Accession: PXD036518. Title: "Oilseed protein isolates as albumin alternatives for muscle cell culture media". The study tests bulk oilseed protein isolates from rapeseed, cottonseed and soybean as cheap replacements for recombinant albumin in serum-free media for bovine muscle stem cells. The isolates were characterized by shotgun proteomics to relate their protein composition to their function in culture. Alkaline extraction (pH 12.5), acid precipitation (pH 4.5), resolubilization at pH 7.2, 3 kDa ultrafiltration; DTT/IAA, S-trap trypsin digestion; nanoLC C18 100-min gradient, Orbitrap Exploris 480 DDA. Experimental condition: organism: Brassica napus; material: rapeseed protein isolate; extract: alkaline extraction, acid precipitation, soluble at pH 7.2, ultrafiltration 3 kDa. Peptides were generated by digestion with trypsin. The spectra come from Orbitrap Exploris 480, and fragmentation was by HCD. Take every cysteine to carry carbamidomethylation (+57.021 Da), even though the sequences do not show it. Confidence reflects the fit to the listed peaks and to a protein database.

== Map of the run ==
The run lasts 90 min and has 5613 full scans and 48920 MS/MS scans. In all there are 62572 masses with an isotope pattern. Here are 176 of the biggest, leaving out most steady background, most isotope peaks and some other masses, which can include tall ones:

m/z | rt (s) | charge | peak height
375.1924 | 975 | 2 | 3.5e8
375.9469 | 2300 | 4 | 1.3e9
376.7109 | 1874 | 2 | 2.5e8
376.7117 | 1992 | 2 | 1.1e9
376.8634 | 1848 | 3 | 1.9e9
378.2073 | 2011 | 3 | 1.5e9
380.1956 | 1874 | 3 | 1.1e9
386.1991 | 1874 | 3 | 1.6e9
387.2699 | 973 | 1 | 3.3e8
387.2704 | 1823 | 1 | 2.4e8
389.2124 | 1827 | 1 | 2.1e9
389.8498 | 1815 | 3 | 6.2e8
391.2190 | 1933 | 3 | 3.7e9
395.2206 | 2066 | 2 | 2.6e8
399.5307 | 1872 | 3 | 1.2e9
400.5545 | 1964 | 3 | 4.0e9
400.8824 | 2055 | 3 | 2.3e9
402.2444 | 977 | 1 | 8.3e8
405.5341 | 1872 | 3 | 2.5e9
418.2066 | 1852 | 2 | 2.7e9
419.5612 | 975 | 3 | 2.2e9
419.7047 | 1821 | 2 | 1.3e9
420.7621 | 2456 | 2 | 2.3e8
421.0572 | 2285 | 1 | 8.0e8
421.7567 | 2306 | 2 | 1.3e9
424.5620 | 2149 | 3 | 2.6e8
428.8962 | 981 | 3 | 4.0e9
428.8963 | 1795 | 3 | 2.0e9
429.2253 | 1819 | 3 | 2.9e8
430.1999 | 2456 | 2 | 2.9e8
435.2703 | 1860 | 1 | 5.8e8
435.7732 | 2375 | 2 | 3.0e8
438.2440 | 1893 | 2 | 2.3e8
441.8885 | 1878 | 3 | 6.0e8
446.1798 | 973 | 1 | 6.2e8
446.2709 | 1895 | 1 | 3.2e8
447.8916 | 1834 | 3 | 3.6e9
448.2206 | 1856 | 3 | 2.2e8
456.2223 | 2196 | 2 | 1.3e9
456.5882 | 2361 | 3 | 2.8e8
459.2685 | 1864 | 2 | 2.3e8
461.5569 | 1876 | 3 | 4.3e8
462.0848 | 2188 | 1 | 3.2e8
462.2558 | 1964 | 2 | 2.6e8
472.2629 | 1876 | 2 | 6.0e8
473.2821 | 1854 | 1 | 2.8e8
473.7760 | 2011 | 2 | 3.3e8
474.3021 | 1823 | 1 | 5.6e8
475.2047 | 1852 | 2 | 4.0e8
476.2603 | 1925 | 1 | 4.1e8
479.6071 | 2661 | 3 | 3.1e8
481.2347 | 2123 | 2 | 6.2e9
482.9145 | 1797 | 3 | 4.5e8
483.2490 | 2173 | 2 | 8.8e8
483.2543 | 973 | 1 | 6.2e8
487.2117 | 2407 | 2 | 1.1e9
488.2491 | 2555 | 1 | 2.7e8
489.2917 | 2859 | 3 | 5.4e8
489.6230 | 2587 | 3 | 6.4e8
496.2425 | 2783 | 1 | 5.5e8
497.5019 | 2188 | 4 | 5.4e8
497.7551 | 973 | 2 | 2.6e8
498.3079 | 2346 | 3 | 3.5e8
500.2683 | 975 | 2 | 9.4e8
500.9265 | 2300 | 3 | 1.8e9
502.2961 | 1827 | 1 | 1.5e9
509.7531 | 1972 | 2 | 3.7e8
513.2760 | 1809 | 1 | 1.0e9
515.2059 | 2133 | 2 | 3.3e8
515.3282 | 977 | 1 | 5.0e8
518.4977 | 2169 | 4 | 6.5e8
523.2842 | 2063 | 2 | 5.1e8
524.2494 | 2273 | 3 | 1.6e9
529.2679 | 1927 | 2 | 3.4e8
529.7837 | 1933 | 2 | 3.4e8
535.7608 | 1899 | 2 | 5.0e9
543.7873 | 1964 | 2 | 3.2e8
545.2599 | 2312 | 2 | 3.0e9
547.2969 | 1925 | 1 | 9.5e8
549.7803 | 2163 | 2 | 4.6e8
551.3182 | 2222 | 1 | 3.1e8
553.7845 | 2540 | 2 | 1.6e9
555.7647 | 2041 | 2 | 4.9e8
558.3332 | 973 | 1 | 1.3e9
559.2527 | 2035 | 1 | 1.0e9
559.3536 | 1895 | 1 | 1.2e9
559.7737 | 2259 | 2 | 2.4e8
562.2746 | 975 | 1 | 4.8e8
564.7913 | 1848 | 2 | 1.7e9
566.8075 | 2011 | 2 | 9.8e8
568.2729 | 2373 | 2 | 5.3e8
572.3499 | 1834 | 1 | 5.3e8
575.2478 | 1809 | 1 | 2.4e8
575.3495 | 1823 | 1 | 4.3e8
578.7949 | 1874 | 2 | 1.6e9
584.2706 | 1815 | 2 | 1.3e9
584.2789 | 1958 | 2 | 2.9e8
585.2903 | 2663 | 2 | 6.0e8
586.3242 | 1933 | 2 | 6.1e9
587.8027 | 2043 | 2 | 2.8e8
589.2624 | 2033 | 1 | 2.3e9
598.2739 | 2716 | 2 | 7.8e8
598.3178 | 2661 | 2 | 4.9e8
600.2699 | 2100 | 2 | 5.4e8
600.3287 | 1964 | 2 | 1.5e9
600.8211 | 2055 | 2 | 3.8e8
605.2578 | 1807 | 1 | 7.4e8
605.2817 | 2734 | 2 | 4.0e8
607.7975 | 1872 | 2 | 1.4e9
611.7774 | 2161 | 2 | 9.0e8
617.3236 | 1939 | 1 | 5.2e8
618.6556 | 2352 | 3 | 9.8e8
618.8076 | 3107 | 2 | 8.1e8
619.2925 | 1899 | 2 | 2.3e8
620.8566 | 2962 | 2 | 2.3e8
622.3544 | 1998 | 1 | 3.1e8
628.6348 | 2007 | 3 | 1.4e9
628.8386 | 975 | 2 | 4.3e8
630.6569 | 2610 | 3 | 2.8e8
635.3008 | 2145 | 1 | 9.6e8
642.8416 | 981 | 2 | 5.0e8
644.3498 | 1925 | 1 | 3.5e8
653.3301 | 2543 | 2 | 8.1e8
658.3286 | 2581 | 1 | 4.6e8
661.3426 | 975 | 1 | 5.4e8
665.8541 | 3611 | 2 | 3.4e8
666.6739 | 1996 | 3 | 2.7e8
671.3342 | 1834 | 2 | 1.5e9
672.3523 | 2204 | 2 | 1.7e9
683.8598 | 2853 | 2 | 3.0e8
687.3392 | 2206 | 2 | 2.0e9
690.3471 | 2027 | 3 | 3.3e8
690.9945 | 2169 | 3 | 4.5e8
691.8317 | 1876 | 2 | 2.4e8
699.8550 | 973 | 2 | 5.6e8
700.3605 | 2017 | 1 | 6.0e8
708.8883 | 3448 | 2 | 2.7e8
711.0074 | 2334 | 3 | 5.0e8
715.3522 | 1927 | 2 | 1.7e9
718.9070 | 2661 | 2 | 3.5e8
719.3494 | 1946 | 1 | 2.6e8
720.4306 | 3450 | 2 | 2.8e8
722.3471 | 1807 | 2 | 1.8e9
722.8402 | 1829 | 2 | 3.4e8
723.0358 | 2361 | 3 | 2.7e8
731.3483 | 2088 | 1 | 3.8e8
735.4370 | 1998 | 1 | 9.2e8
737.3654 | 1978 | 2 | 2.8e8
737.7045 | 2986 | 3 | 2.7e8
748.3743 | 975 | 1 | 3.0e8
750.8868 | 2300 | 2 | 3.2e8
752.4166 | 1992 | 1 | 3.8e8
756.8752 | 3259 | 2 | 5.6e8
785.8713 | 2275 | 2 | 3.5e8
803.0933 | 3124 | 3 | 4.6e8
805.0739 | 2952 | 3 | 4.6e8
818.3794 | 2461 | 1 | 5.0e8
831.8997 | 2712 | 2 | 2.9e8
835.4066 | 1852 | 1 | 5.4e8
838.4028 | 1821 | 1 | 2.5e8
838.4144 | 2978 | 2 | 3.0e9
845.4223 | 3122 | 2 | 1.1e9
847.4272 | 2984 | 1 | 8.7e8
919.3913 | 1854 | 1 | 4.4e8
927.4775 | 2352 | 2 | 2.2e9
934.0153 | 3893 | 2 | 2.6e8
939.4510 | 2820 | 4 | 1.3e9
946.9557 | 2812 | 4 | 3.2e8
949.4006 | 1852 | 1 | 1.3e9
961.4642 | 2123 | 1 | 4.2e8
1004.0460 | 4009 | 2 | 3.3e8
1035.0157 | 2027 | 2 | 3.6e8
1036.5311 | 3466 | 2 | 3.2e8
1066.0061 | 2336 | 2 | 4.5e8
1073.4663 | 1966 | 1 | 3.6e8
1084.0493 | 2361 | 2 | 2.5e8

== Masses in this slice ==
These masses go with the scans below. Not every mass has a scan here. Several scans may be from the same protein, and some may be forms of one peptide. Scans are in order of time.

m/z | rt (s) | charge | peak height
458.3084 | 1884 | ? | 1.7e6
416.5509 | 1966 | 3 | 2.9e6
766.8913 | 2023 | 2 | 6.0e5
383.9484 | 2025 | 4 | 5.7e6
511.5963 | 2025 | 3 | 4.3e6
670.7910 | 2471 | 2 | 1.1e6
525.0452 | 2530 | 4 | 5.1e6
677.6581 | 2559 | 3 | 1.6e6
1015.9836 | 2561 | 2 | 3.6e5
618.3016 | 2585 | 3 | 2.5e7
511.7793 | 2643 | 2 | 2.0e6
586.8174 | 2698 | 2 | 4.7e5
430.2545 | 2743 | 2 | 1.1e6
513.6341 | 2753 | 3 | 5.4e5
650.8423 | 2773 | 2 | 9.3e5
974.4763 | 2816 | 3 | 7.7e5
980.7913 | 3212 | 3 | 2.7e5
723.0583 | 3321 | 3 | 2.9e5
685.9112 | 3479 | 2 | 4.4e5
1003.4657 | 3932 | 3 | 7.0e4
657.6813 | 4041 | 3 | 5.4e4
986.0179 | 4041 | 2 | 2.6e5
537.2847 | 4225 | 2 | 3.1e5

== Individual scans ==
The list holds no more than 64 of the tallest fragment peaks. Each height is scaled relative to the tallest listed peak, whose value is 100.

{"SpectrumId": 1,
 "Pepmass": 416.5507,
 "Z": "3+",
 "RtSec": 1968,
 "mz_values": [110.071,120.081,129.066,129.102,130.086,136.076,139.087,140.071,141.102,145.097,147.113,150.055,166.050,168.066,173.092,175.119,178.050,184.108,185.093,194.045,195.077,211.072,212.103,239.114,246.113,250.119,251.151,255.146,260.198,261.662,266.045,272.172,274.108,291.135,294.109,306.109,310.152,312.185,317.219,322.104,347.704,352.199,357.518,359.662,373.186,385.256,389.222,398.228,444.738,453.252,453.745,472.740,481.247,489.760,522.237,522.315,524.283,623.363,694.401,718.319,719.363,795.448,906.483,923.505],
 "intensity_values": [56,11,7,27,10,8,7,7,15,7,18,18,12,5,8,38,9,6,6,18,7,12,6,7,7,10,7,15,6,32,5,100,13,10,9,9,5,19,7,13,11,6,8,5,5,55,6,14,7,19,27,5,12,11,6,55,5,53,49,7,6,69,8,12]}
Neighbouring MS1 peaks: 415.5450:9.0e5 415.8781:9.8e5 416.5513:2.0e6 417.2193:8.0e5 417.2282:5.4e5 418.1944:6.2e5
Call: unassigned

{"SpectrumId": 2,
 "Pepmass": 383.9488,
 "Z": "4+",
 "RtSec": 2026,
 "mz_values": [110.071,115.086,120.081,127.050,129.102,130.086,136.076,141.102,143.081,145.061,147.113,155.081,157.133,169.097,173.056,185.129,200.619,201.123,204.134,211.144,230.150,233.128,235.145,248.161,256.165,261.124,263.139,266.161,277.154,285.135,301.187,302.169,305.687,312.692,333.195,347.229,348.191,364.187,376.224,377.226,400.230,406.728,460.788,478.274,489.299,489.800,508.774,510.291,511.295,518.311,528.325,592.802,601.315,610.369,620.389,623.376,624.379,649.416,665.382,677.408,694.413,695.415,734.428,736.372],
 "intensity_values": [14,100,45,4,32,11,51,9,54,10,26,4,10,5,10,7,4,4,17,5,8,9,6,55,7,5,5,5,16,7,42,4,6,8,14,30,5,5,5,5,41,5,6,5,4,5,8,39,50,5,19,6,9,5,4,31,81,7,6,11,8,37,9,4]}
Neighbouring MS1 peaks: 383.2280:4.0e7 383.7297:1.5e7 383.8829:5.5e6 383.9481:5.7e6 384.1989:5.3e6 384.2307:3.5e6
Call: APYGQGFFHKPAGR, probability 99%
From: Uncharacterized protein (HID58_089131, A0ABQ7XY56)
Explained peaks:
136.076  imm. Y
511.295  y5-NH3
120.081  imm. F
400.230  y4
528.325  y5
333.195  y6^2+
110.071  imm. H
141.102  a2
601.315  y11^2+
508.774  y9^2+
592.802  y11-NH3^2+
665.382  y6
406.728  y7^2+
169.097  b2
200.619  y4^2+

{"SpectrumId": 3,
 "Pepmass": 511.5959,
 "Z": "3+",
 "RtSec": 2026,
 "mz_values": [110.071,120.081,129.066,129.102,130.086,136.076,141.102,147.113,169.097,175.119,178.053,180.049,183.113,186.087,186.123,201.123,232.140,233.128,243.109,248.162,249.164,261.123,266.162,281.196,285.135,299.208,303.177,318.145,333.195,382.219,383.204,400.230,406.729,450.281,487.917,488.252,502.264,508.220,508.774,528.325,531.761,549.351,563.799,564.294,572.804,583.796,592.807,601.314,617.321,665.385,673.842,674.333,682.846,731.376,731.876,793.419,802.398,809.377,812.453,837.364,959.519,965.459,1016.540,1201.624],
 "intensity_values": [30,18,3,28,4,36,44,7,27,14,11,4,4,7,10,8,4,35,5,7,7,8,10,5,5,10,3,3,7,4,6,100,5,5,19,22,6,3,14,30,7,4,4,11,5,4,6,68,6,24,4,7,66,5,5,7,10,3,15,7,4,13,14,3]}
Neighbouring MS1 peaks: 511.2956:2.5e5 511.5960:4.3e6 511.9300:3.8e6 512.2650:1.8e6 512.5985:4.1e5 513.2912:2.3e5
Same neutral mass as scan 2, in a different charge state and at about the same time. The peaks in common include that scan's b2, y4, y5, y6, y6^2+, y7^2+, y9^2+ and y11^2+.
Call: APYGQGFFHKPAGR, probability 99%
From: Uncharacterized protein (HID58_089131, A0ABQ7XY56)
Explained peaks:
400.230  y4
601.314  y11^2+
682.846  y12^2+
141.102  a2
136.076  imm. Y
233.128  internal PY-CO
110.071  imm. H
528.325  y5
169.097  b2
665.385  y6
488.252  y13^3+ M+1
487.917  y13^3+
120.081  imm. F
812.453  y7
508.774  y9^2+
175.119  y1
1016.540  y9
564.294  y10-NH3^2+
266.162  internal HK
261.123  internal PY
674.333  y12-NH3^2+
186.087  internal GQ
333.195  y6^2+
383.204  y4-NH3
592.807  y11-NH3^2+
731.876  y13^2+ M+1
285.135  internal FH
406.729  y7^2+
572.804  y10^2+
731.376  y13^2+
243.109  internal GQG
232.140  y2
382.219  y4-H2O
959.519  y8
1201.624  y11
303.177  y3
318.145  internal PYG
129.066  internal AG

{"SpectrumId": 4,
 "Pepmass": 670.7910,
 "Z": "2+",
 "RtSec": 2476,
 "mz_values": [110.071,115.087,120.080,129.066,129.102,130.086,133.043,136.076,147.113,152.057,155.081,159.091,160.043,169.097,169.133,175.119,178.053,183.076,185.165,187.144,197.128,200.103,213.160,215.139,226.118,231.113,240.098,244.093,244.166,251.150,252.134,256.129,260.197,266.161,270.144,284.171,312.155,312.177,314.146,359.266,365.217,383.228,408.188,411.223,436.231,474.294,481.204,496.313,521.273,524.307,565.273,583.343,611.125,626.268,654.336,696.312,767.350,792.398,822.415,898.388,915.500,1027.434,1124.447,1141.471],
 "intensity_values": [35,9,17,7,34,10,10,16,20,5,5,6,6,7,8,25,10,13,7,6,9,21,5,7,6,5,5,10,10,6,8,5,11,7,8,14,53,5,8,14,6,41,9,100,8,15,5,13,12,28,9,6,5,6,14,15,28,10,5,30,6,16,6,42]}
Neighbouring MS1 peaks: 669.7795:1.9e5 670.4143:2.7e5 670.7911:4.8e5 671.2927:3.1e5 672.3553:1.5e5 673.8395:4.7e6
Call: AQNEMAMEFNR, probability 99%
From: Uncharacterized protein (HID58_089131, A0ABQ7XY56)
Explained peaks:
1141.471  y9
898.388  y7
767.350  y6
175.119  y1
200.103  b2
120.080  imm. F
1027.434  y8
696.312  y5
183.076  b2-NH3
565.273  y4
436.231  y3
314.146  b3
1124.447  y9-NH3
626.268  y10-H2O^2+

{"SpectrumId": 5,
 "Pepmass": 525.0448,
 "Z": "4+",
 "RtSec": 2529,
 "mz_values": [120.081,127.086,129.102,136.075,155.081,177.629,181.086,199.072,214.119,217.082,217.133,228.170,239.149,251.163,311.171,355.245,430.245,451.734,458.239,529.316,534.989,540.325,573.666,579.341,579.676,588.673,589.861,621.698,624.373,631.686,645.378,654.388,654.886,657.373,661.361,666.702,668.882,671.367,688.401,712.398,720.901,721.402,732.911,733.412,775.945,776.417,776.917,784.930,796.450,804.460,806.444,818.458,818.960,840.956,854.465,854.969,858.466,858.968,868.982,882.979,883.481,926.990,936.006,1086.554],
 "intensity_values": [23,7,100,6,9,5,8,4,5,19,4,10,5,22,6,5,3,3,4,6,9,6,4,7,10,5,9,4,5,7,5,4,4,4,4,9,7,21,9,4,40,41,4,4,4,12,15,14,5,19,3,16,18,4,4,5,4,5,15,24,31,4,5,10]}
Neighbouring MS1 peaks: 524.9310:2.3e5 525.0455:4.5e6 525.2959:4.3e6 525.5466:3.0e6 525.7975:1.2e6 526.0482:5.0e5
Call: unidentified

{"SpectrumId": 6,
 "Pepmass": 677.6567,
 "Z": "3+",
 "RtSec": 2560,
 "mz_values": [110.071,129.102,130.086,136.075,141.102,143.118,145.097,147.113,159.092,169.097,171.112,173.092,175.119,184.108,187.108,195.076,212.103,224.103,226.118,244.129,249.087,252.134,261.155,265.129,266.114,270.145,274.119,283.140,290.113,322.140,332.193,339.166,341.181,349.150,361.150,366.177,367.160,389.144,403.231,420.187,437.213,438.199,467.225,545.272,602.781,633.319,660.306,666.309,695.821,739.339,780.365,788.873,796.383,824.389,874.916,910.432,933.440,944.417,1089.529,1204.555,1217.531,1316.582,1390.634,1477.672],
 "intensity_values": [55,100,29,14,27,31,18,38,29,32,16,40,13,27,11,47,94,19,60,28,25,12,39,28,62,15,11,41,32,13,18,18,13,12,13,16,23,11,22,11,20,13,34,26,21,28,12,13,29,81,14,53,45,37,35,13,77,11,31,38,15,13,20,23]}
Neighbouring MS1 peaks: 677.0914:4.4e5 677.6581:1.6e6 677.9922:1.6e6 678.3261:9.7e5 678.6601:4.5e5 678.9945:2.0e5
Call: NPATAVSWDGVHYTEAANK, probability 99%
From: Uncharacterized protein (HID58_089131, A0ABQ7XY56)
Explained peaks:
129.102  y1-H2O
212.103  b2
739.339  y13^2+
933.440  y8
266.114  b3-NH3
110.071  imm. H
788.873  y14^2+
195.076  b2-NH3
796.383  y7
283.140  b3
173.092  internal AT
261.155  y2
1204.555  y11
147.113  y1
824.389  y15^2+
874.916  y16^2+
467.225  y8^2+
169.097  internal PA
143.118  internal AV-CO
1089.529  y10
159.092  imm. W
130.086  y1-NH3
695.821  y12^2+
265.129  b3-H2O
244.129  y2-NH3
633.319  y6
184.108  a2
141.102  internal PA-CO
545.272  y10^2+
1477.672  y13
367.160  b4-NH3
403.231  y4
602.781  y11^2+
437.213  b5-H2O
1390.634  y12
332.193  y3
145.097  internal AT-CO
366.177  b4-H2O
171.112  internal AV
270.145  internal PAT
136.075  imm. Y
780.365  y14-NH3^2+
438.199  b5-NH3
341.181  internal PATA
910.432  y17^2+
252.134  internal PAT-H2O
187.108  internal VS
274.119  internal SW
389.144  internal SWD

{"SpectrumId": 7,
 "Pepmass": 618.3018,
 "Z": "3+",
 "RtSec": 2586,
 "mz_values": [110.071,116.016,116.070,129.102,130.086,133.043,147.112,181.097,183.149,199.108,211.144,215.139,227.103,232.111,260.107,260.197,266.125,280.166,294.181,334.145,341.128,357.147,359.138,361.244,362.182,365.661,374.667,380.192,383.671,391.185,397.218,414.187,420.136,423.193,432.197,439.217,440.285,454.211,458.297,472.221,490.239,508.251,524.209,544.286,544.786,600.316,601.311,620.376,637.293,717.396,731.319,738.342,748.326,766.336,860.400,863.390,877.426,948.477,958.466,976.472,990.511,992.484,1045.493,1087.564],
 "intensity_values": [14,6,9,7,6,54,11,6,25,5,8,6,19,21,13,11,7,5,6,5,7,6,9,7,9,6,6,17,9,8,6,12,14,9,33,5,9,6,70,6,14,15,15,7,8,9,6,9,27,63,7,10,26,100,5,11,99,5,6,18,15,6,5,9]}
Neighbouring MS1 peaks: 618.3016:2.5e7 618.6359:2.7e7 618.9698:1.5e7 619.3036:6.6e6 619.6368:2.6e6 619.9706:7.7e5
Call: unidentified

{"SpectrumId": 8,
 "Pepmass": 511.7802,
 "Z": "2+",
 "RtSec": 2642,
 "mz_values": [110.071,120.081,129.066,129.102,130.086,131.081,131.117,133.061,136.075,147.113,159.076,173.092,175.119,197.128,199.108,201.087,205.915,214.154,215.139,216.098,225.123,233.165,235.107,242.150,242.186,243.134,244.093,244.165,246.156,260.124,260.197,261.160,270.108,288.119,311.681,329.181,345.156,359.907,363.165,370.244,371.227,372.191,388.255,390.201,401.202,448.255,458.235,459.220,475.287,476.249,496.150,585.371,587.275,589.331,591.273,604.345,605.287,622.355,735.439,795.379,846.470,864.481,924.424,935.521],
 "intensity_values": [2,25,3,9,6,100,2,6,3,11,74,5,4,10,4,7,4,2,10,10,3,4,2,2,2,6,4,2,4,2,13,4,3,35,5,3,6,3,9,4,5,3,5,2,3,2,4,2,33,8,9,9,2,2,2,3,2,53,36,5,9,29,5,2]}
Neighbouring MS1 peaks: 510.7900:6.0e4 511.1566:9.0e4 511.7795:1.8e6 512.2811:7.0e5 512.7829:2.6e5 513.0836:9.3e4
Call: SAELFSQIK, probability 99%
From: Uncharacterized protein (HID58_089131, A0ABQ7XY56)
Explained peaks:
131.081  a2
159.076  b2
622.355  y5
735.439  y6
288.119  b3
475.287  y4
864.481  y7
120.081  imm. F
260.197  y2
147.113  y1
216.098  internal SQ
215.139  internal EL-CO
129.102  y1-H2O
363.165  internal FSQ
846.470  y7-H2O
476.249  internal LFSQ
201.087  internal AE
243.134  internal EL
130.086  y1-NH3
345.156  internal FSQ-H2O
371.227  y3-NH3
173.092  internal AE-CO
388.255  y3
311.681  y5^2+
261.160  internal LF
370.244  y3-H2O
233.165  internal LF-CO
225.123  internal EL-H2O
329.181  internal SQI
372.191  internal ELF-H2O
604.345  y5-H2O
401.202  b4
270.108  b3-H2O
242.150  internal QI
390.201  internal ELF
235.107  internal FS
260.124  a3
935.521  y8
214.154  internal QI-CO
242.186  y2-H2O

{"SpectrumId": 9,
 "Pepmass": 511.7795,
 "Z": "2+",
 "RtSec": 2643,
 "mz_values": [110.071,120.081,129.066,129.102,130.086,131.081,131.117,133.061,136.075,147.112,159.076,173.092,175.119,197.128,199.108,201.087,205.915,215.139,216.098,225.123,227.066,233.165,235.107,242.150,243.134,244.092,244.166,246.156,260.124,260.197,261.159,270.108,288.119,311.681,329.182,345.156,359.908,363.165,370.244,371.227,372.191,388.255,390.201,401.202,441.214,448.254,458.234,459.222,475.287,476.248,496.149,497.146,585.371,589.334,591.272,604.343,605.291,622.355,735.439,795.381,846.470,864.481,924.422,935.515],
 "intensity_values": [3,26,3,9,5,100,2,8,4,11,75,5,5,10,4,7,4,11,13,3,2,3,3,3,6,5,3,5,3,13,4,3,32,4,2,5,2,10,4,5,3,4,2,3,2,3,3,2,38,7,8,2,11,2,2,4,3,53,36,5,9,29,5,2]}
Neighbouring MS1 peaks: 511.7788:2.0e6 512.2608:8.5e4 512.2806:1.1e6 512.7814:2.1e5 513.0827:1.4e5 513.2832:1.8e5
The same precursor as scan 8 and at about the same time. The peaks in common include that scan's y2, y3, y4, y5, y5^2+, y6, y7 and y8.
Call: SAELFSQIK, probability 99%
From: Uncharacterized protein (HID58_089131, A0ABQ7XY56)
Explained peaks:
131.081  a2
159.076  b2
622.355  y5
475.287  y4
735.439  y6
288.119  b3
864.481  y7
120.081  imm. F
260.197  y2
216.098  internal SQ
147.112  y1
215.139  internal EL-CO
363.165  internal FSQ
846.470  y7-H2O
129.102  y1-H2O
476.248  internal LFSQ
201.087  internal AE
243.134  internal EL
130.086  y1-NH3
371.227  y3-NH3
173.092  internal AE-CO
345.156  internal FSQ-H2O
370.244  y3-H2O
388.255  y3
261.159  internal LF
311.681  y5^2+
604.343  y5-H2O
372.191  internal ELF-H2O
233.165  internal LF-CO
260.124  a3
270.108  b3-H2O
235.107  internal FS
401.202  b4
225.123  internal EL-H2O
242.150  internal QI
329.182  internal SQI
390.201  internal ELF
935.515  y8

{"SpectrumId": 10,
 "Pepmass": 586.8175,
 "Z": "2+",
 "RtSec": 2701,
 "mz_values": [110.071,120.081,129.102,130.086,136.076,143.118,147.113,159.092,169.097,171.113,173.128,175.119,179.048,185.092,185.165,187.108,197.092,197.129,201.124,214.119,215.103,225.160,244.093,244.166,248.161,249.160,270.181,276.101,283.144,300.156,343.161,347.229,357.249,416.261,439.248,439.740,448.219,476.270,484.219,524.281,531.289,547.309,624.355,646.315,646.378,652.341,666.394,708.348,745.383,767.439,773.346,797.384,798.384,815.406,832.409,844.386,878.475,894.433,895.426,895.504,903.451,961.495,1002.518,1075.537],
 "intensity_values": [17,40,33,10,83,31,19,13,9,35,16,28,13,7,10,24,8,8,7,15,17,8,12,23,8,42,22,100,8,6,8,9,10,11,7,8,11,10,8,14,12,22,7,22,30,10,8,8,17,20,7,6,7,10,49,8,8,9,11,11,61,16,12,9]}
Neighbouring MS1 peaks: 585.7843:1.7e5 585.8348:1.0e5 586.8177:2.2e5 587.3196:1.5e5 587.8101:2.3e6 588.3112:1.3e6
Call: GLVASVDDLQR, probability 99%
From: hypothetical protein (DARMORV10_A07P09040.1, A0A816YG66)
Explained peaks:
903.451  y8
832.409  y7
171.113  b2
143.118  a2
175.119  y1
270.181  b3
646.315  y5
745.383  y6
531.289  y4
1002.518  y9
416.261  y3
Probably co-isolated: VNEWVAEVTK [z=2] - y1 147.113, b2 214.119, y2 248.161, b3 343.161, y3 347.229, y4 476.270, y5 547.309, y6 646.378, y8 961.495, y9 1075.537

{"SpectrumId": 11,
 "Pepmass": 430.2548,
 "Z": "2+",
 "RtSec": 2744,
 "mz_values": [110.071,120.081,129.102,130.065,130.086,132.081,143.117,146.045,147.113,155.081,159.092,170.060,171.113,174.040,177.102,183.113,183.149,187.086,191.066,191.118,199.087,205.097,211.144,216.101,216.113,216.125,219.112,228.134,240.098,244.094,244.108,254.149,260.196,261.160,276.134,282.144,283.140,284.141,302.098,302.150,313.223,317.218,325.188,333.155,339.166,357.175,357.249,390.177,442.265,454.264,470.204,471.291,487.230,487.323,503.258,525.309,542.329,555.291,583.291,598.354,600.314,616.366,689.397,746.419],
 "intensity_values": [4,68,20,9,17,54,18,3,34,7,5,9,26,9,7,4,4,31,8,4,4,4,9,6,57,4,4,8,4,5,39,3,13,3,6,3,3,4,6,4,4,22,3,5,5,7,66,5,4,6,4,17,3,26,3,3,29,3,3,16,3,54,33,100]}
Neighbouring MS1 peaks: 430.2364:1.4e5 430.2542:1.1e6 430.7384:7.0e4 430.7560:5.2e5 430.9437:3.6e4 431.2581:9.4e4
Call: LGFANPLK, probability 99%
From: Uncharacterized protein (HID58_089131, A0ABQ7XY56)
Explained peaks:
746.419  y7
120.081  imm. F
357.249  y3
147.113  y1
689.397  y6
542.329  y5
171.113  b2
129.102  y1-H2O
143.117  a2
471.291  y4
130.086  y1-NH3
260.196  y2
211.144  internal PL
177.102  internal GF-CO
276.134  internal GFA
454.264  y4-NH3
390.177  internal GFAN
333.155  internal FAN
205.097  internal GF
219.112  internal FA
183.149  internal PL-CO
191.118  internal FA-CO
583.291  b6-NH3
503.258  b5
283.140  internal ANP
600.314  b6
325.188  internal NPL

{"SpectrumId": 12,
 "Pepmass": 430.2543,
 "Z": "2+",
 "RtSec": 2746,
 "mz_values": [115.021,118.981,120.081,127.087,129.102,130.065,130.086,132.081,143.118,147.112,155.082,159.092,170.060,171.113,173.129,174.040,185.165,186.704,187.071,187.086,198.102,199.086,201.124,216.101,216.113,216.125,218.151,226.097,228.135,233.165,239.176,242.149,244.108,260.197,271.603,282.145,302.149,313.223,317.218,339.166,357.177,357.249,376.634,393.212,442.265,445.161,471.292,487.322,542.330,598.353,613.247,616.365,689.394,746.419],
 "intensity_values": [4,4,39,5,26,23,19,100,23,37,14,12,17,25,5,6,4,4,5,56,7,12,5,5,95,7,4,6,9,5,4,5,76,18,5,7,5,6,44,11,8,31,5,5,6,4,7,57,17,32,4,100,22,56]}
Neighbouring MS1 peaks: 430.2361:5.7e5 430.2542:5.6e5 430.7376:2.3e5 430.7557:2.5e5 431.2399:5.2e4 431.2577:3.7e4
Same precursor as scan 11 and at about the same time. Shared peaks include that scan's b2, y1, y2, y3, y4, y5, y6 and y7.
Call: LGFANPLK, probability 99%
From: Uncharacterized protein (HID58_089131, A0ABQ7XY56)
Explained peaks:
746.419  y7
120.081  imm. F
147.112  y1
357.249  y3
129.102  y1-H2O
171.113  b2
143.118  a2
689.394  y6
130.086  y1-NH3
260.197  y2
542.330  y5
471.292  y4

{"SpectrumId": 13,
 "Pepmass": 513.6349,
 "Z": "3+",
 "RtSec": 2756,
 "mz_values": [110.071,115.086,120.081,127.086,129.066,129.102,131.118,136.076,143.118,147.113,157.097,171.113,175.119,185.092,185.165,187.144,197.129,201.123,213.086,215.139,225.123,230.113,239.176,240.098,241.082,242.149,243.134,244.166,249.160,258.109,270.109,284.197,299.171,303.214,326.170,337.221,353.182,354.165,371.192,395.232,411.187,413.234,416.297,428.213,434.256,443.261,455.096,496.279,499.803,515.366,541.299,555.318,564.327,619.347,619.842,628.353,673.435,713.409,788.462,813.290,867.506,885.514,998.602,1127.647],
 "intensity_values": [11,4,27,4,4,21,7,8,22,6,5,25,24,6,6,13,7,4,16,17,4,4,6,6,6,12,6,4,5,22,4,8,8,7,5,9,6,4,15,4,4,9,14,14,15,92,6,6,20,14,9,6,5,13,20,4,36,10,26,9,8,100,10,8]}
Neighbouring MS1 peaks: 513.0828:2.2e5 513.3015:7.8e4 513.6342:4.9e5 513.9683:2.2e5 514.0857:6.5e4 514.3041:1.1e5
Call: LGLQELPDGTVIKR, probability 99%
From: C2 domain-containing protein (HID58_027567, A0ABQ8CS47)
Explained peaks:
885.514  y8
443.261  y8^2+
673.435  y6
788.462  y7
171.113  b2
175.119  y1
258.109  internal QE
143.118  a2
499.803  y9^2+
619.842  y11-NH3^2+
215.139  internal EL-CO
213.086  internal PD
371.192  internal LQE
434.256  y8-H2O^2+
428.213  internal GLQE
515.366  y4
416.297  y3
619.347  y11-H2O^2+
242.149  internal LQ
998.602  y9
713.409  y13^2+
541.299  b5
337.221  y6^2+
284.197  b3
1127.647  y10
867.506  y8-H2O
299.171  internal GLQ
303.214  y2
185.092  internal PD-CO
240.098  internal QE-H2O
353.182  internal LQE-H2O
555.318  y10-H2O^2+
243.134  internal EL
564.327  y10^2+
326.170  internal LPD
230.113  internal QE-CO
201.123  internal TV
225.123  internal EL-H2O
628.353  y11^2+
270.109  internal PDG
395.232  b4-NH3

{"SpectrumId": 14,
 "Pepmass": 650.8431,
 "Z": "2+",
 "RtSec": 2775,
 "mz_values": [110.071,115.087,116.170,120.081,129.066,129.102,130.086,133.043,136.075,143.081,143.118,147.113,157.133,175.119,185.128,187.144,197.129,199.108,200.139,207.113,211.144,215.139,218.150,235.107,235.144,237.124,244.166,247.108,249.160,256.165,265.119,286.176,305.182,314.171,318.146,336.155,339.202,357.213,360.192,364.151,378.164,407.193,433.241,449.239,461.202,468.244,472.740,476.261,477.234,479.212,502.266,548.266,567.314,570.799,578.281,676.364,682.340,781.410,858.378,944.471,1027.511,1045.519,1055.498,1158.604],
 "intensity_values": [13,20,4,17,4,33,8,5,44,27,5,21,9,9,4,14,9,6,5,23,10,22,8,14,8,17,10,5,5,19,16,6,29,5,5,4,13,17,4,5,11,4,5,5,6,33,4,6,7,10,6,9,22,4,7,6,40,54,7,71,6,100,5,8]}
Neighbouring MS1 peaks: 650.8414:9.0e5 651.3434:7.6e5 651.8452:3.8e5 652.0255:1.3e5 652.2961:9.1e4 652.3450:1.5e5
Call: AAITYVDVYSAK, probability 99%
From: Uncharacterized protein (HID58_089131, A0ABQ7XY56)
Explained peaks:
1045.519  y9
944.471  y8
781.410  y7
136.075  imm. Y
682.340  y6
129.102  y1-H2O
468.244  y4
305.182  y3
143.081  b2
567.314  y5
215.139  internal IT
147.113  y1
115.087  a2
256.165  b3
357.213  b4
237.124  internal TY-CO
265.119  internal TY
187.144  internal IT-CO
339.202  b4-H2O
378.164  internal YVD
479.212  internal TYVD
197.129  internal IT-H2O
157.133  internal AI-CO
130.086  y1-NH3
218.150  y2
1158.604  y10
477.234  internal YVDV
502.266  b5-H2O
1027.511  y9-H2O
286.176  internal AIT
314.171  internal VDV
200.139  y2-H2O
449.239  internal AITY
247.108  internal TY-H2O
185.128  internal AI
472.740  y8^2+
570.799  y10-H2O^2+

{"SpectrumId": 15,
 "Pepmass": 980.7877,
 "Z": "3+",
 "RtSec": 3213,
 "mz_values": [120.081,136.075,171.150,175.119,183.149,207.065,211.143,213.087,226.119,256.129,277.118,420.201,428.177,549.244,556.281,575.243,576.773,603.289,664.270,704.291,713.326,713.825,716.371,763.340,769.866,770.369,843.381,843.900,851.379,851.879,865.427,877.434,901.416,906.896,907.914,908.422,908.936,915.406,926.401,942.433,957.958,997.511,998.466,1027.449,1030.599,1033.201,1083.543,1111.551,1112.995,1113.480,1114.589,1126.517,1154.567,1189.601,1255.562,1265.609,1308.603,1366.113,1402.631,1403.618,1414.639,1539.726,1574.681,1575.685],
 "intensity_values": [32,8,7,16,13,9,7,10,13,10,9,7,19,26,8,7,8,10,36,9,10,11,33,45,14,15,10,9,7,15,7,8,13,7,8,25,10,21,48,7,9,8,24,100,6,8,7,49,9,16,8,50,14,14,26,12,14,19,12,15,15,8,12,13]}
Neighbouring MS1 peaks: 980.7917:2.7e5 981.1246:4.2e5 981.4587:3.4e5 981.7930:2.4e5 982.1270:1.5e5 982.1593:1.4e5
Call: LPDSFRPPSNPGTGDFEVTYVDENMR, probability 99%
From: hypothetical protein (DARMORV10_A07P09040.1, A0A816YG66)
Explained peaks:
1027.449  y8
1126.517  y9
1111.551  b10
926.401  y7
763.340  y6
664.270  y5
716.371  b6
120.081  imm. F
549.244  y4
1255.562  y10
915.406  y16^2+
428.177  internal PGTGD
175.119  y1
770.369  b15^2+ M+1
769.866  b15^2+
183.149  a2
1575.685  y13 M+1
1402.631  y11
1574.681  y13
213.087  internal PD
603.289  internal PDSFR
256.129  internal PGT
1112.995  y20^2+
277.118  internal FE
136.075  imm. Y
556.281  b10^2+
997.511  b9
907.914  b17^2+
906.896  y16-NH3^2+
420.201  y3
575.243  internal PGTGDF
211.143  b2

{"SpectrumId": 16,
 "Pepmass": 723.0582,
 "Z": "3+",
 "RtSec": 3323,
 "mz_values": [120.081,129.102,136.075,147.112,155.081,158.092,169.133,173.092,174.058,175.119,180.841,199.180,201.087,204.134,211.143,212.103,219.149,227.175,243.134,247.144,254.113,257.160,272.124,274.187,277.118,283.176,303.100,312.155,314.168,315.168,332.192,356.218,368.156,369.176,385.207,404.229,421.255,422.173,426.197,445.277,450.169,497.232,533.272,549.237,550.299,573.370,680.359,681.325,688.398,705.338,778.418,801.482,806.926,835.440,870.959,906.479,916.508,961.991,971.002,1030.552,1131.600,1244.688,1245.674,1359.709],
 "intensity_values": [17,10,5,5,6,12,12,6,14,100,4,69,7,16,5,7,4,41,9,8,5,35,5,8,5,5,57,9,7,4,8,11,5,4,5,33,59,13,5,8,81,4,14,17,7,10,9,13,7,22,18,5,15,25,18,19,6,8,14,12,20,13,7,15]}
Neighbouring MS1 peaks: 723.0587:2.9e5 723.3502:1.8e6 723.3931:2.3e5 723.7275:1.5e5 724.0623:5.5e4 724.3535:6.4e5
Call: LLEAAGGPVDLTNDLDKLQGK, probability 99%
From: hypothetical protein (DARMORV10_A07P09040.1, A0A816YG66)
Explained peaks:
199.180  a2
227.175  b2
835.440  y16^2+
1131.600  y10
906.479  y18^2+
778.418  y14^2+
870.959  y17^2+
204.134  y2
1359.709  y12
806.926  y15^2+
971.002  y19^2+
1244.688  y11
1030.552  y9
356.218  b3
573.370  y5
129.102  y1-H2O
312.155  internal PVD
680.359  y12^2+
332.192  y3
961.991  y19-H2O^2+
445.277  y4
212.103  internal GGP
314.168  internal LEA
688.398  y6
916.508  y8
147.112  y1
272.124  internal EAA
801.482  y7
254.113  internal EAA-H2O
385.207  internal LEAA
369.176  internal GPVD
315.168  y3-NH3

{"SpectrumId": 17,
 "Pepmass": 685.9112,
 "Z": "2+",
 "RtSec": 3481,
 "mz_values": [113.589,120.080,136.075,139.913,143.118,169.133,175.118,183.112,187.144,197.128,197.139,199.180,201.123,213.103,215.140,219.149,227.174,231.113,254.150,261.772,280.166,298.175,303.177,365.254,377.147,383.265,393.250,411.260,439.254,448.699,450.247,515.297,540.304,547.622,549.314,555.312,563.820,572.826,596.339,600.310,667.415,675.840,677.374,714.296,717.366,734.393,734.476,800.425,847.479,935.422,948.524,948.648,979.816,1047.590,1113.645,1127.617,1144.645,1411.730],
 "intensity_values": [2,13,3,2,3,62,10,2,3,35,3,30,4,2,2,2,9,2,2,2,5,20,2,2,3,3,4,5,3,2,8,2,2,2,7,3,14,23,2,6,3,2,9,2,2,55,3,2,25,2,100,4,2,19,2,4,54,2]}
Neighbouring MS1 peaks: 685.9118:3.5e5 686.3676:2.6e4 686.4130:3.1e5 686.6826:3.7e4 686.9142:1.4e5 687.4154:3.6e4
Call: LIPVTLGQVFQR, probability 90% or LLPVTLGQVFQR, probability 10%
Mass alone cannot separate the I and L versions.
From: hypothetical protein (DARMORV10_A07P09040.1, A0A816YG66)
Explained peaks for the first candidate:
948.524  y8
169.133  internal PV-CO
734.393  y6
1144.645  y10
197.128  internal PV
199.180  a2
847.479  y7
572.826  y10^2+
298.175  internal PVT
1047.590  y9
563.820  y10-H2O^2+
120.080  imm. F
175.118  y1
227.174  b2
677.374  y5
450.247  y3
549.314  y4
411.260  internal IPVT
280.166  internal PVT-H2O
201.123  internal VT
1127.617  y10-NH3
187.144  internal TL-CO
303.177  y2
596.339  internal PVTLGQ
215.140  internal TL
183.112  internal VT-H2O
717.366  y6-NH3
515.297  y9-H2O^2+

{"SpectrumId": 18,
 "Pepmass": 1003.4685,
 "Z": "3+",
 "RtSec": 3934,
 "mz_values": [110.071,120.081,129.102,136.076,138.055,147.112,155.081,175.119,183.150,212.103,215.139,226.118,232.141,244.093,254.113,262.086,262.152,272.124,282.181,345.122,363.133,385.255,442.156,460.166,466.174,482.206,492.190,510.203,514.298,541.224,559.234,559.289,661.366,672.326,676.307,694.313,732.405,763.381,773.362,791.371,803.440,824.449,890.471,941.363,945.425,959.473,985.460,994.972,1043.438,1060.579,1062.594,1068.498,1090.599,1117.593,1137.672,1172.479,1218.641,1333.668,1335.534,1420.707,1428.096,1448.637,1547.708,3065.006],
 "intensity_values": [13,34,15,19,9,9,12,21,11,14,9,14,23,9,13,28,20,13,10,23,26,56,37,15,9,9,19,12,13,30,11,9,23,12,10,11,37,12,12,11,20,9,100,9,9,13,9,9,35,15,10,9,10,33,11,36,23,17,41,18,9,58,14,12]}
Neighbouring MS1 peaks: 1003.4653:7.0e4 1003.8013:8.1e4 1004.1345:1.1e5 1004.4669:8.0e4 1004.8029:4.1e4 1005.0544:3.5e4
Call: TCTFPAIYNFGDSNSDTGGISAAFEPIR, probability 90%
From: a variant or close relative of Uncharacterized protein (HID58_089131, A0ABQ7XY56)
Explained peaks:
890.471  y8
385.255  y3
732.405  y6
120.081  imm. F
1117.593  y11
262.086  b2
363.133  b3
1218.641  y12
661.366  y5
345.122  b3-H2O
175.119  y1
803.440  y7
136.076  imm. Y
492.190  b4-H2O
1420.707  y14
1333.668  y13
1060.579  y10
514.298  y4
510.203  b4
763.381  a7
773.362  b7-H2O
791.371  b7
282.181  internal PAI
559.289  internal PAIYN
482.206  a4

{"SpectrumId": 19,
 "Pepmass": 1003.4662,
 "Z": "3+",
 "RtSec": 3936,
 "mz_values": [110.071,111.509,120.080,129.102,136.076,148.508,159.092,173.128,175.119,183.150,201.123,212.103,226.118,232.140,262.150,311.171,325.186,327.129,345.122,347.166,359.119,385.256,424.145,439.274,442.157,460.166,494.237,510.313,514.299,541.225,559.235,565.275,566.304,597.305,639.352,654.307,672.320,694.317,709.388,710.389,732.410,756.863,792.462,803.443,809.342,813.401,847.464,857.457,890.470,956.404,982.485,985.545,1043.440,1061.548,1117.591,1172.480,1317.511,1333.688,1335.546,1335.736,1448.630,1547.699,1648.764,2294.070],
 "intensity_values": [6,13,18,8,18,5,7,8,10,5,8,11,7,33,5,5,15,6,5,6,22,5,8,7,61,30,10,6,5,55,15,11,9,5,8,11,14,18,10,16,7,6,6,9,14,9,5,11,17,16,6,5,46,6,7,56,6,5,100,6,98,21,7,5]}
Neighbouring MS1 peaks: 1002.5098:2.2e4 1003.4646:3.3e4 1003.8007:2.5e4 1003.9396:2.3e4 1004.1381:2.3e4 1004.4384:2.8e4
Same precursor as scan 18 and at about the same time. The peaks in common include that scan's y1, y3, y4, y6, y7, y8, y11 and y13.
Call: TCTFPAIYNFGDSNSDTGGISAAFEPIR, probability 90%
From: a variant or close relative of Uncharacterized protein (HID58_089131, A0ABQ7XY56)
Explained peaks:
120.080  imm. F
136.076  imm. Y
890.470  y8
175.119  y1
803.443  y7
1117.591  y11
732.410  y6
345.122  b3-H2O
985.545  y9-H2O
1333.688  y13
514.299  y4
385.256  y3

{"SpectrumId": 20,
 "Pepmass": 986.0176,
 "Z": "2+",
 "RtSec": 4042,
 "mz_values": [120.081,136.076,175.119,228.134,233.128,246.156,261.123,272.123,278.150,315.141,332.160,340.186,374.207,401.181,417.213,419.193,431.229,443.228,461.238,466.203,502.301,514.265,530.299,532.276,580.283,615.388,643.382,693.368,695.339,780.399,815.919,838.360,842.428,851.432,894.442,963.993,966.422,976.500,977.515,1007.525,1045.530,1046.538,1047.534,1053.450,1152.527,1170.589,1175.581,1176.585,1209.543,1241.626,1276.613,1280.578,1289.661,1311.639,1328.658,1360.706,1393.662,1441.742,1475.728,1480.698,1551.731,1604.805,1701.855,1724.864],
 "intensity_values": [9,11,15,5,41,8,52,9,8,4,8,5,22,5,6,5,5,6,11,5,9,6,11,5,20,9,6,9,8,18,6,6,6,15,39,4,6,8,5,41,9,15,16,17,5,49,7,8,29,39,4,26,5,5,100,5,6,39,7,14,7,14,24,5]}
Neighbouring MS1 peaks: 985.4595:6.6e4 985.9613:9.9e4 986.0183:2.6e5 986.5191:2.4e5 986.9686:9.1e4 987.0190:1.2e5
Call: VGLPYLSAYLNSLGSNFR, probability 99%
From: Uncharacterized protein (HID58_089131, A0ABQ7XY56)
Explained peaks:
1328.658  y12
261.123  internal PY
1170.589  y10
233.128  internal PY-CO
1007.525  y9
894.442  y8
1241.626  y11
1441.742  y13
1701.855  y15
374.207  internal LPY
580.283  y5
780.399  y7
851.432  y15^2+
175.119  y1
1604.805  y14
136.076  imm. Y
530.299  b5
461.238  internal PYLS
615.388  a6
693.368  y6
120.081  imm. F
502.301  a5
695.339  internal PYLSAY
842.428  y15-H2O^2+
643.382  b6
1311.639  y12-NH3
431.229  internal GLPY
977.515  prec-NH3^2+
228.134  internal LN
532.276  internal PYLSA

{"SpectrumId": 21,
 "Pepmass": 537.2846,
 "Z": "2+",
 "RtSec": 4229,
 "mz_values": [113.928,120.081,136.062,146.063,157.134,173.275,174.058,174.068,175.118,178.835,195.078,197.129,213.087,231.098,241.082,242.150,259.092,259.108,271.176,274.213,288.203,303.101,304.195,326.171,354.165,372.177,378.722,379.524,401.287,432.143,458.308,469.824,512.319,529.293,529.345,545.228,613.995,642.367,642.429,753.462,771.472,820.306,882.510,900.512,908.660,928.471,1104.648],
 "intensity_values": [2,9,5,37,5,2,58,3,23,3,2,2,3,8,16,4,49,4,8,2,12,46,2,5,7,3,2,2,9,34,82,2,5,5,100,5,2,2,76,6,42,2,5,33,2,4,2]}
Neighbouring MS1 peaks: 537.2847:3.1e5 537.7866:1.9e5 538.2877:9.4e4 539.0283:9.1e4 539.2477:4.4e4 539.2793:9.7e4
Call: (ac)-MEELAGLLR, probability 99%
From: C2 domain-containing protein (HID58_027567, A0ABQ8CS47)
Explained peaks:
529.345  y5
458.308  y4
642.429  y6
174.058  b1
259.092  internal EE
303.101  b2
771.472  y7
146.063  a1
432.143  b3
900.512  y8
175.118  y1
241.082  internal EE-H2O
288.203  y2
401.287  y3
231.098  internal EE-CO
271.176  y2-NH3
354.165  internal EEL-H2O
753.462  y7-H2O
545.228  b4
512.319  y5-NH3
882.510  y8-H2O
242.150  internal LAG
372.177  internal EEL

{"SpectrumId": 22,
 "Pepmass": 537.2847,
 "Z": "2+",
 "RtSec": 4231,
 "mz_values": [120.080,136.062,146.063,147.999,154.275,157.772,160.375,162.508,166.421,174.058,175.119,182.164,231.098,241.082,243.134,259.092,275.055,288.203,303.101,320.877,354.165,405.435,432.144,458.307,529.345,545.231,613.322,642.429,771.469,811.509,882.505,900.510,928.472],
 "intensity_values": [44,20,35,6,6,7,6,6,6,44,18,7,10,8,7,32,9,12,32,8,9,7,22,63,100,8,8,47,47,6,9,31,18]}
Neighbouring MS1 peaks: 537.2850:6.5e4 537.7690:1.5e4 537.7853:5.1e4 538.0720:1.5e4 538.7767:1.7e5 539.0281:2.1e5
Same precursor as scan 21 and at about the same time. Recurring here: that scan's b4, y1, y2, y4, y5, y6, y7 and y8.
Call: (ac)-MEELAGLLR, probability 99%
From: C2 domain-containing protein (HID58_027567, A0ABQ8CS47)
Explained peaks:
529.345  y5
458.307  y4
771.469  y7
642.429  y6
174.058  b1
146.063  a1
303.101  b2
259.092  internal EE
900.510  y8
432.144  b3
175.119  y1
288.203  y2
231.098  internal EE-CO
882.505  y8-H2O
545.231  b4
241.082  internal EE-H2O
243.134  internal EL

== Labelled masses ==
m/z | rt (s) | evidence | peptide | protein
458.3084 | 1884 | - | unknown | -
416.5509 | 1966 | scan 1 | unknown | -
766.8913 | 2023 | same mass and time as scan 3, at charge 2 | APYGQGFFHKPAGR | Uncharacterized protein (A0ABQ7XY56)
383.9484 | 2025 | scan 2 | APYGQGFFHKPAGR | Uncharacterized protein (A0ABQ7XY56)
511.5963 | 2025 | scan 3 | APYGQGFFHKPAGR | Uncharacterized protein (A0ABQ7XY56)
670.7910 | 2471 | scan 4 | AQNEMAMEFNR | Uncharacterized protein (A0ABQ7XY56)
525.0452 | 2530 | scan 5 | unknown | -
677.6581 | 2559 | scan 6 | NPATAVSWDGVHYTEAANK | Uncharacterized protein (A0ABQ7XY56)
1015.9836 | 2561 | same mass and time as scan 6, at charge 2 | NPATAVSWDGVHYTEAANK | Uncharacterized protein (A0ABQ7XY56)
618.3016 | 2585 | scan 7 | unknown | -
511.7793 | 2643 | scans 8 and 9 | SAELFSQIK | Uncharacterized protein (A0ABQ7XY56)
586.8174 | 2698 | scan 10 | GLVASVDDLQR | hypothetical protein (A0A816YG66)
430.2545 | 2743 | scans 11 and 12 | LGFANPLK | Uncharacterized protein (A0ABQ7XY56)
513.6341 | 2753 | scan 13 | LGLQELPDGTVIKR | C2 domain-containing protein (A0ABQ8CS47)
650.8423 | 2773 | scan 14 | AAITYVDVYSAK | Uncharacterized protein (A0ABQ7XY56)
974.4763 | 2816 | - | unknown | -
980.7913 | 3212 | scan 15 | LPDSFRPPSNPGTGDFEVTYVDENMR | hypothetical protein (A0A816YG66)
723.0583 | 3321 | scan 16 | LLEAAGGPVDLTNDLDKLQGK | hypothetical protein (A0A816YG66)
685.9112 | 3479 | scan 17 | LIPVTLGQVFQR | hypothetical protein (A0A816YG66)
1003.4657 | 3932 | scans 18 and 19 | TCTFPAIYNFGDSNSDTGGISAAFEPIR | a variant or close relative of Uncharacterized protein (A0ABQ7XY56)
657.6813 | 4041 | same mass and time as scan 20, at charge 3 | VGLPYLSAYLNSLGSNFR | Uncharacterized protein (A0ABQ7XY56)
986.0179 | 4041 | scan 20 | VGLPYLSAYLNSLGSNFR | Uncharacterized protein (A0ABQ7XY56)
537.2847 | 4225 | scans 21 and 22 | (ac)-MEELAGLLR | C2 domain-containing protein (A0ABQ8CS47)

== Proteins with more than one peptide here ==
- Scans 2, 3, 4, 6, 8, 9, 11, 12, 14, 18, 19 and 20: 8 peptides of Uncharacterized protein (HID58_089131, A0ABQ7XY56) or of its close relatives.
- Scans 10, 15, 16 and 17: 4 peptides of hypothetical protein (DARMORV10_A07P09040.1, A0A816YG66). These scans cover residues 94-104, 111-131, 157-168 and 237-262 of its 277 residues.
- Scans 13, 21 and 22: 2 peptides of C2 domain-containing protein (HID58_027567, A0ABQ8CS47). These scans cover residues 269-277 and 367-380 of its 424 residues.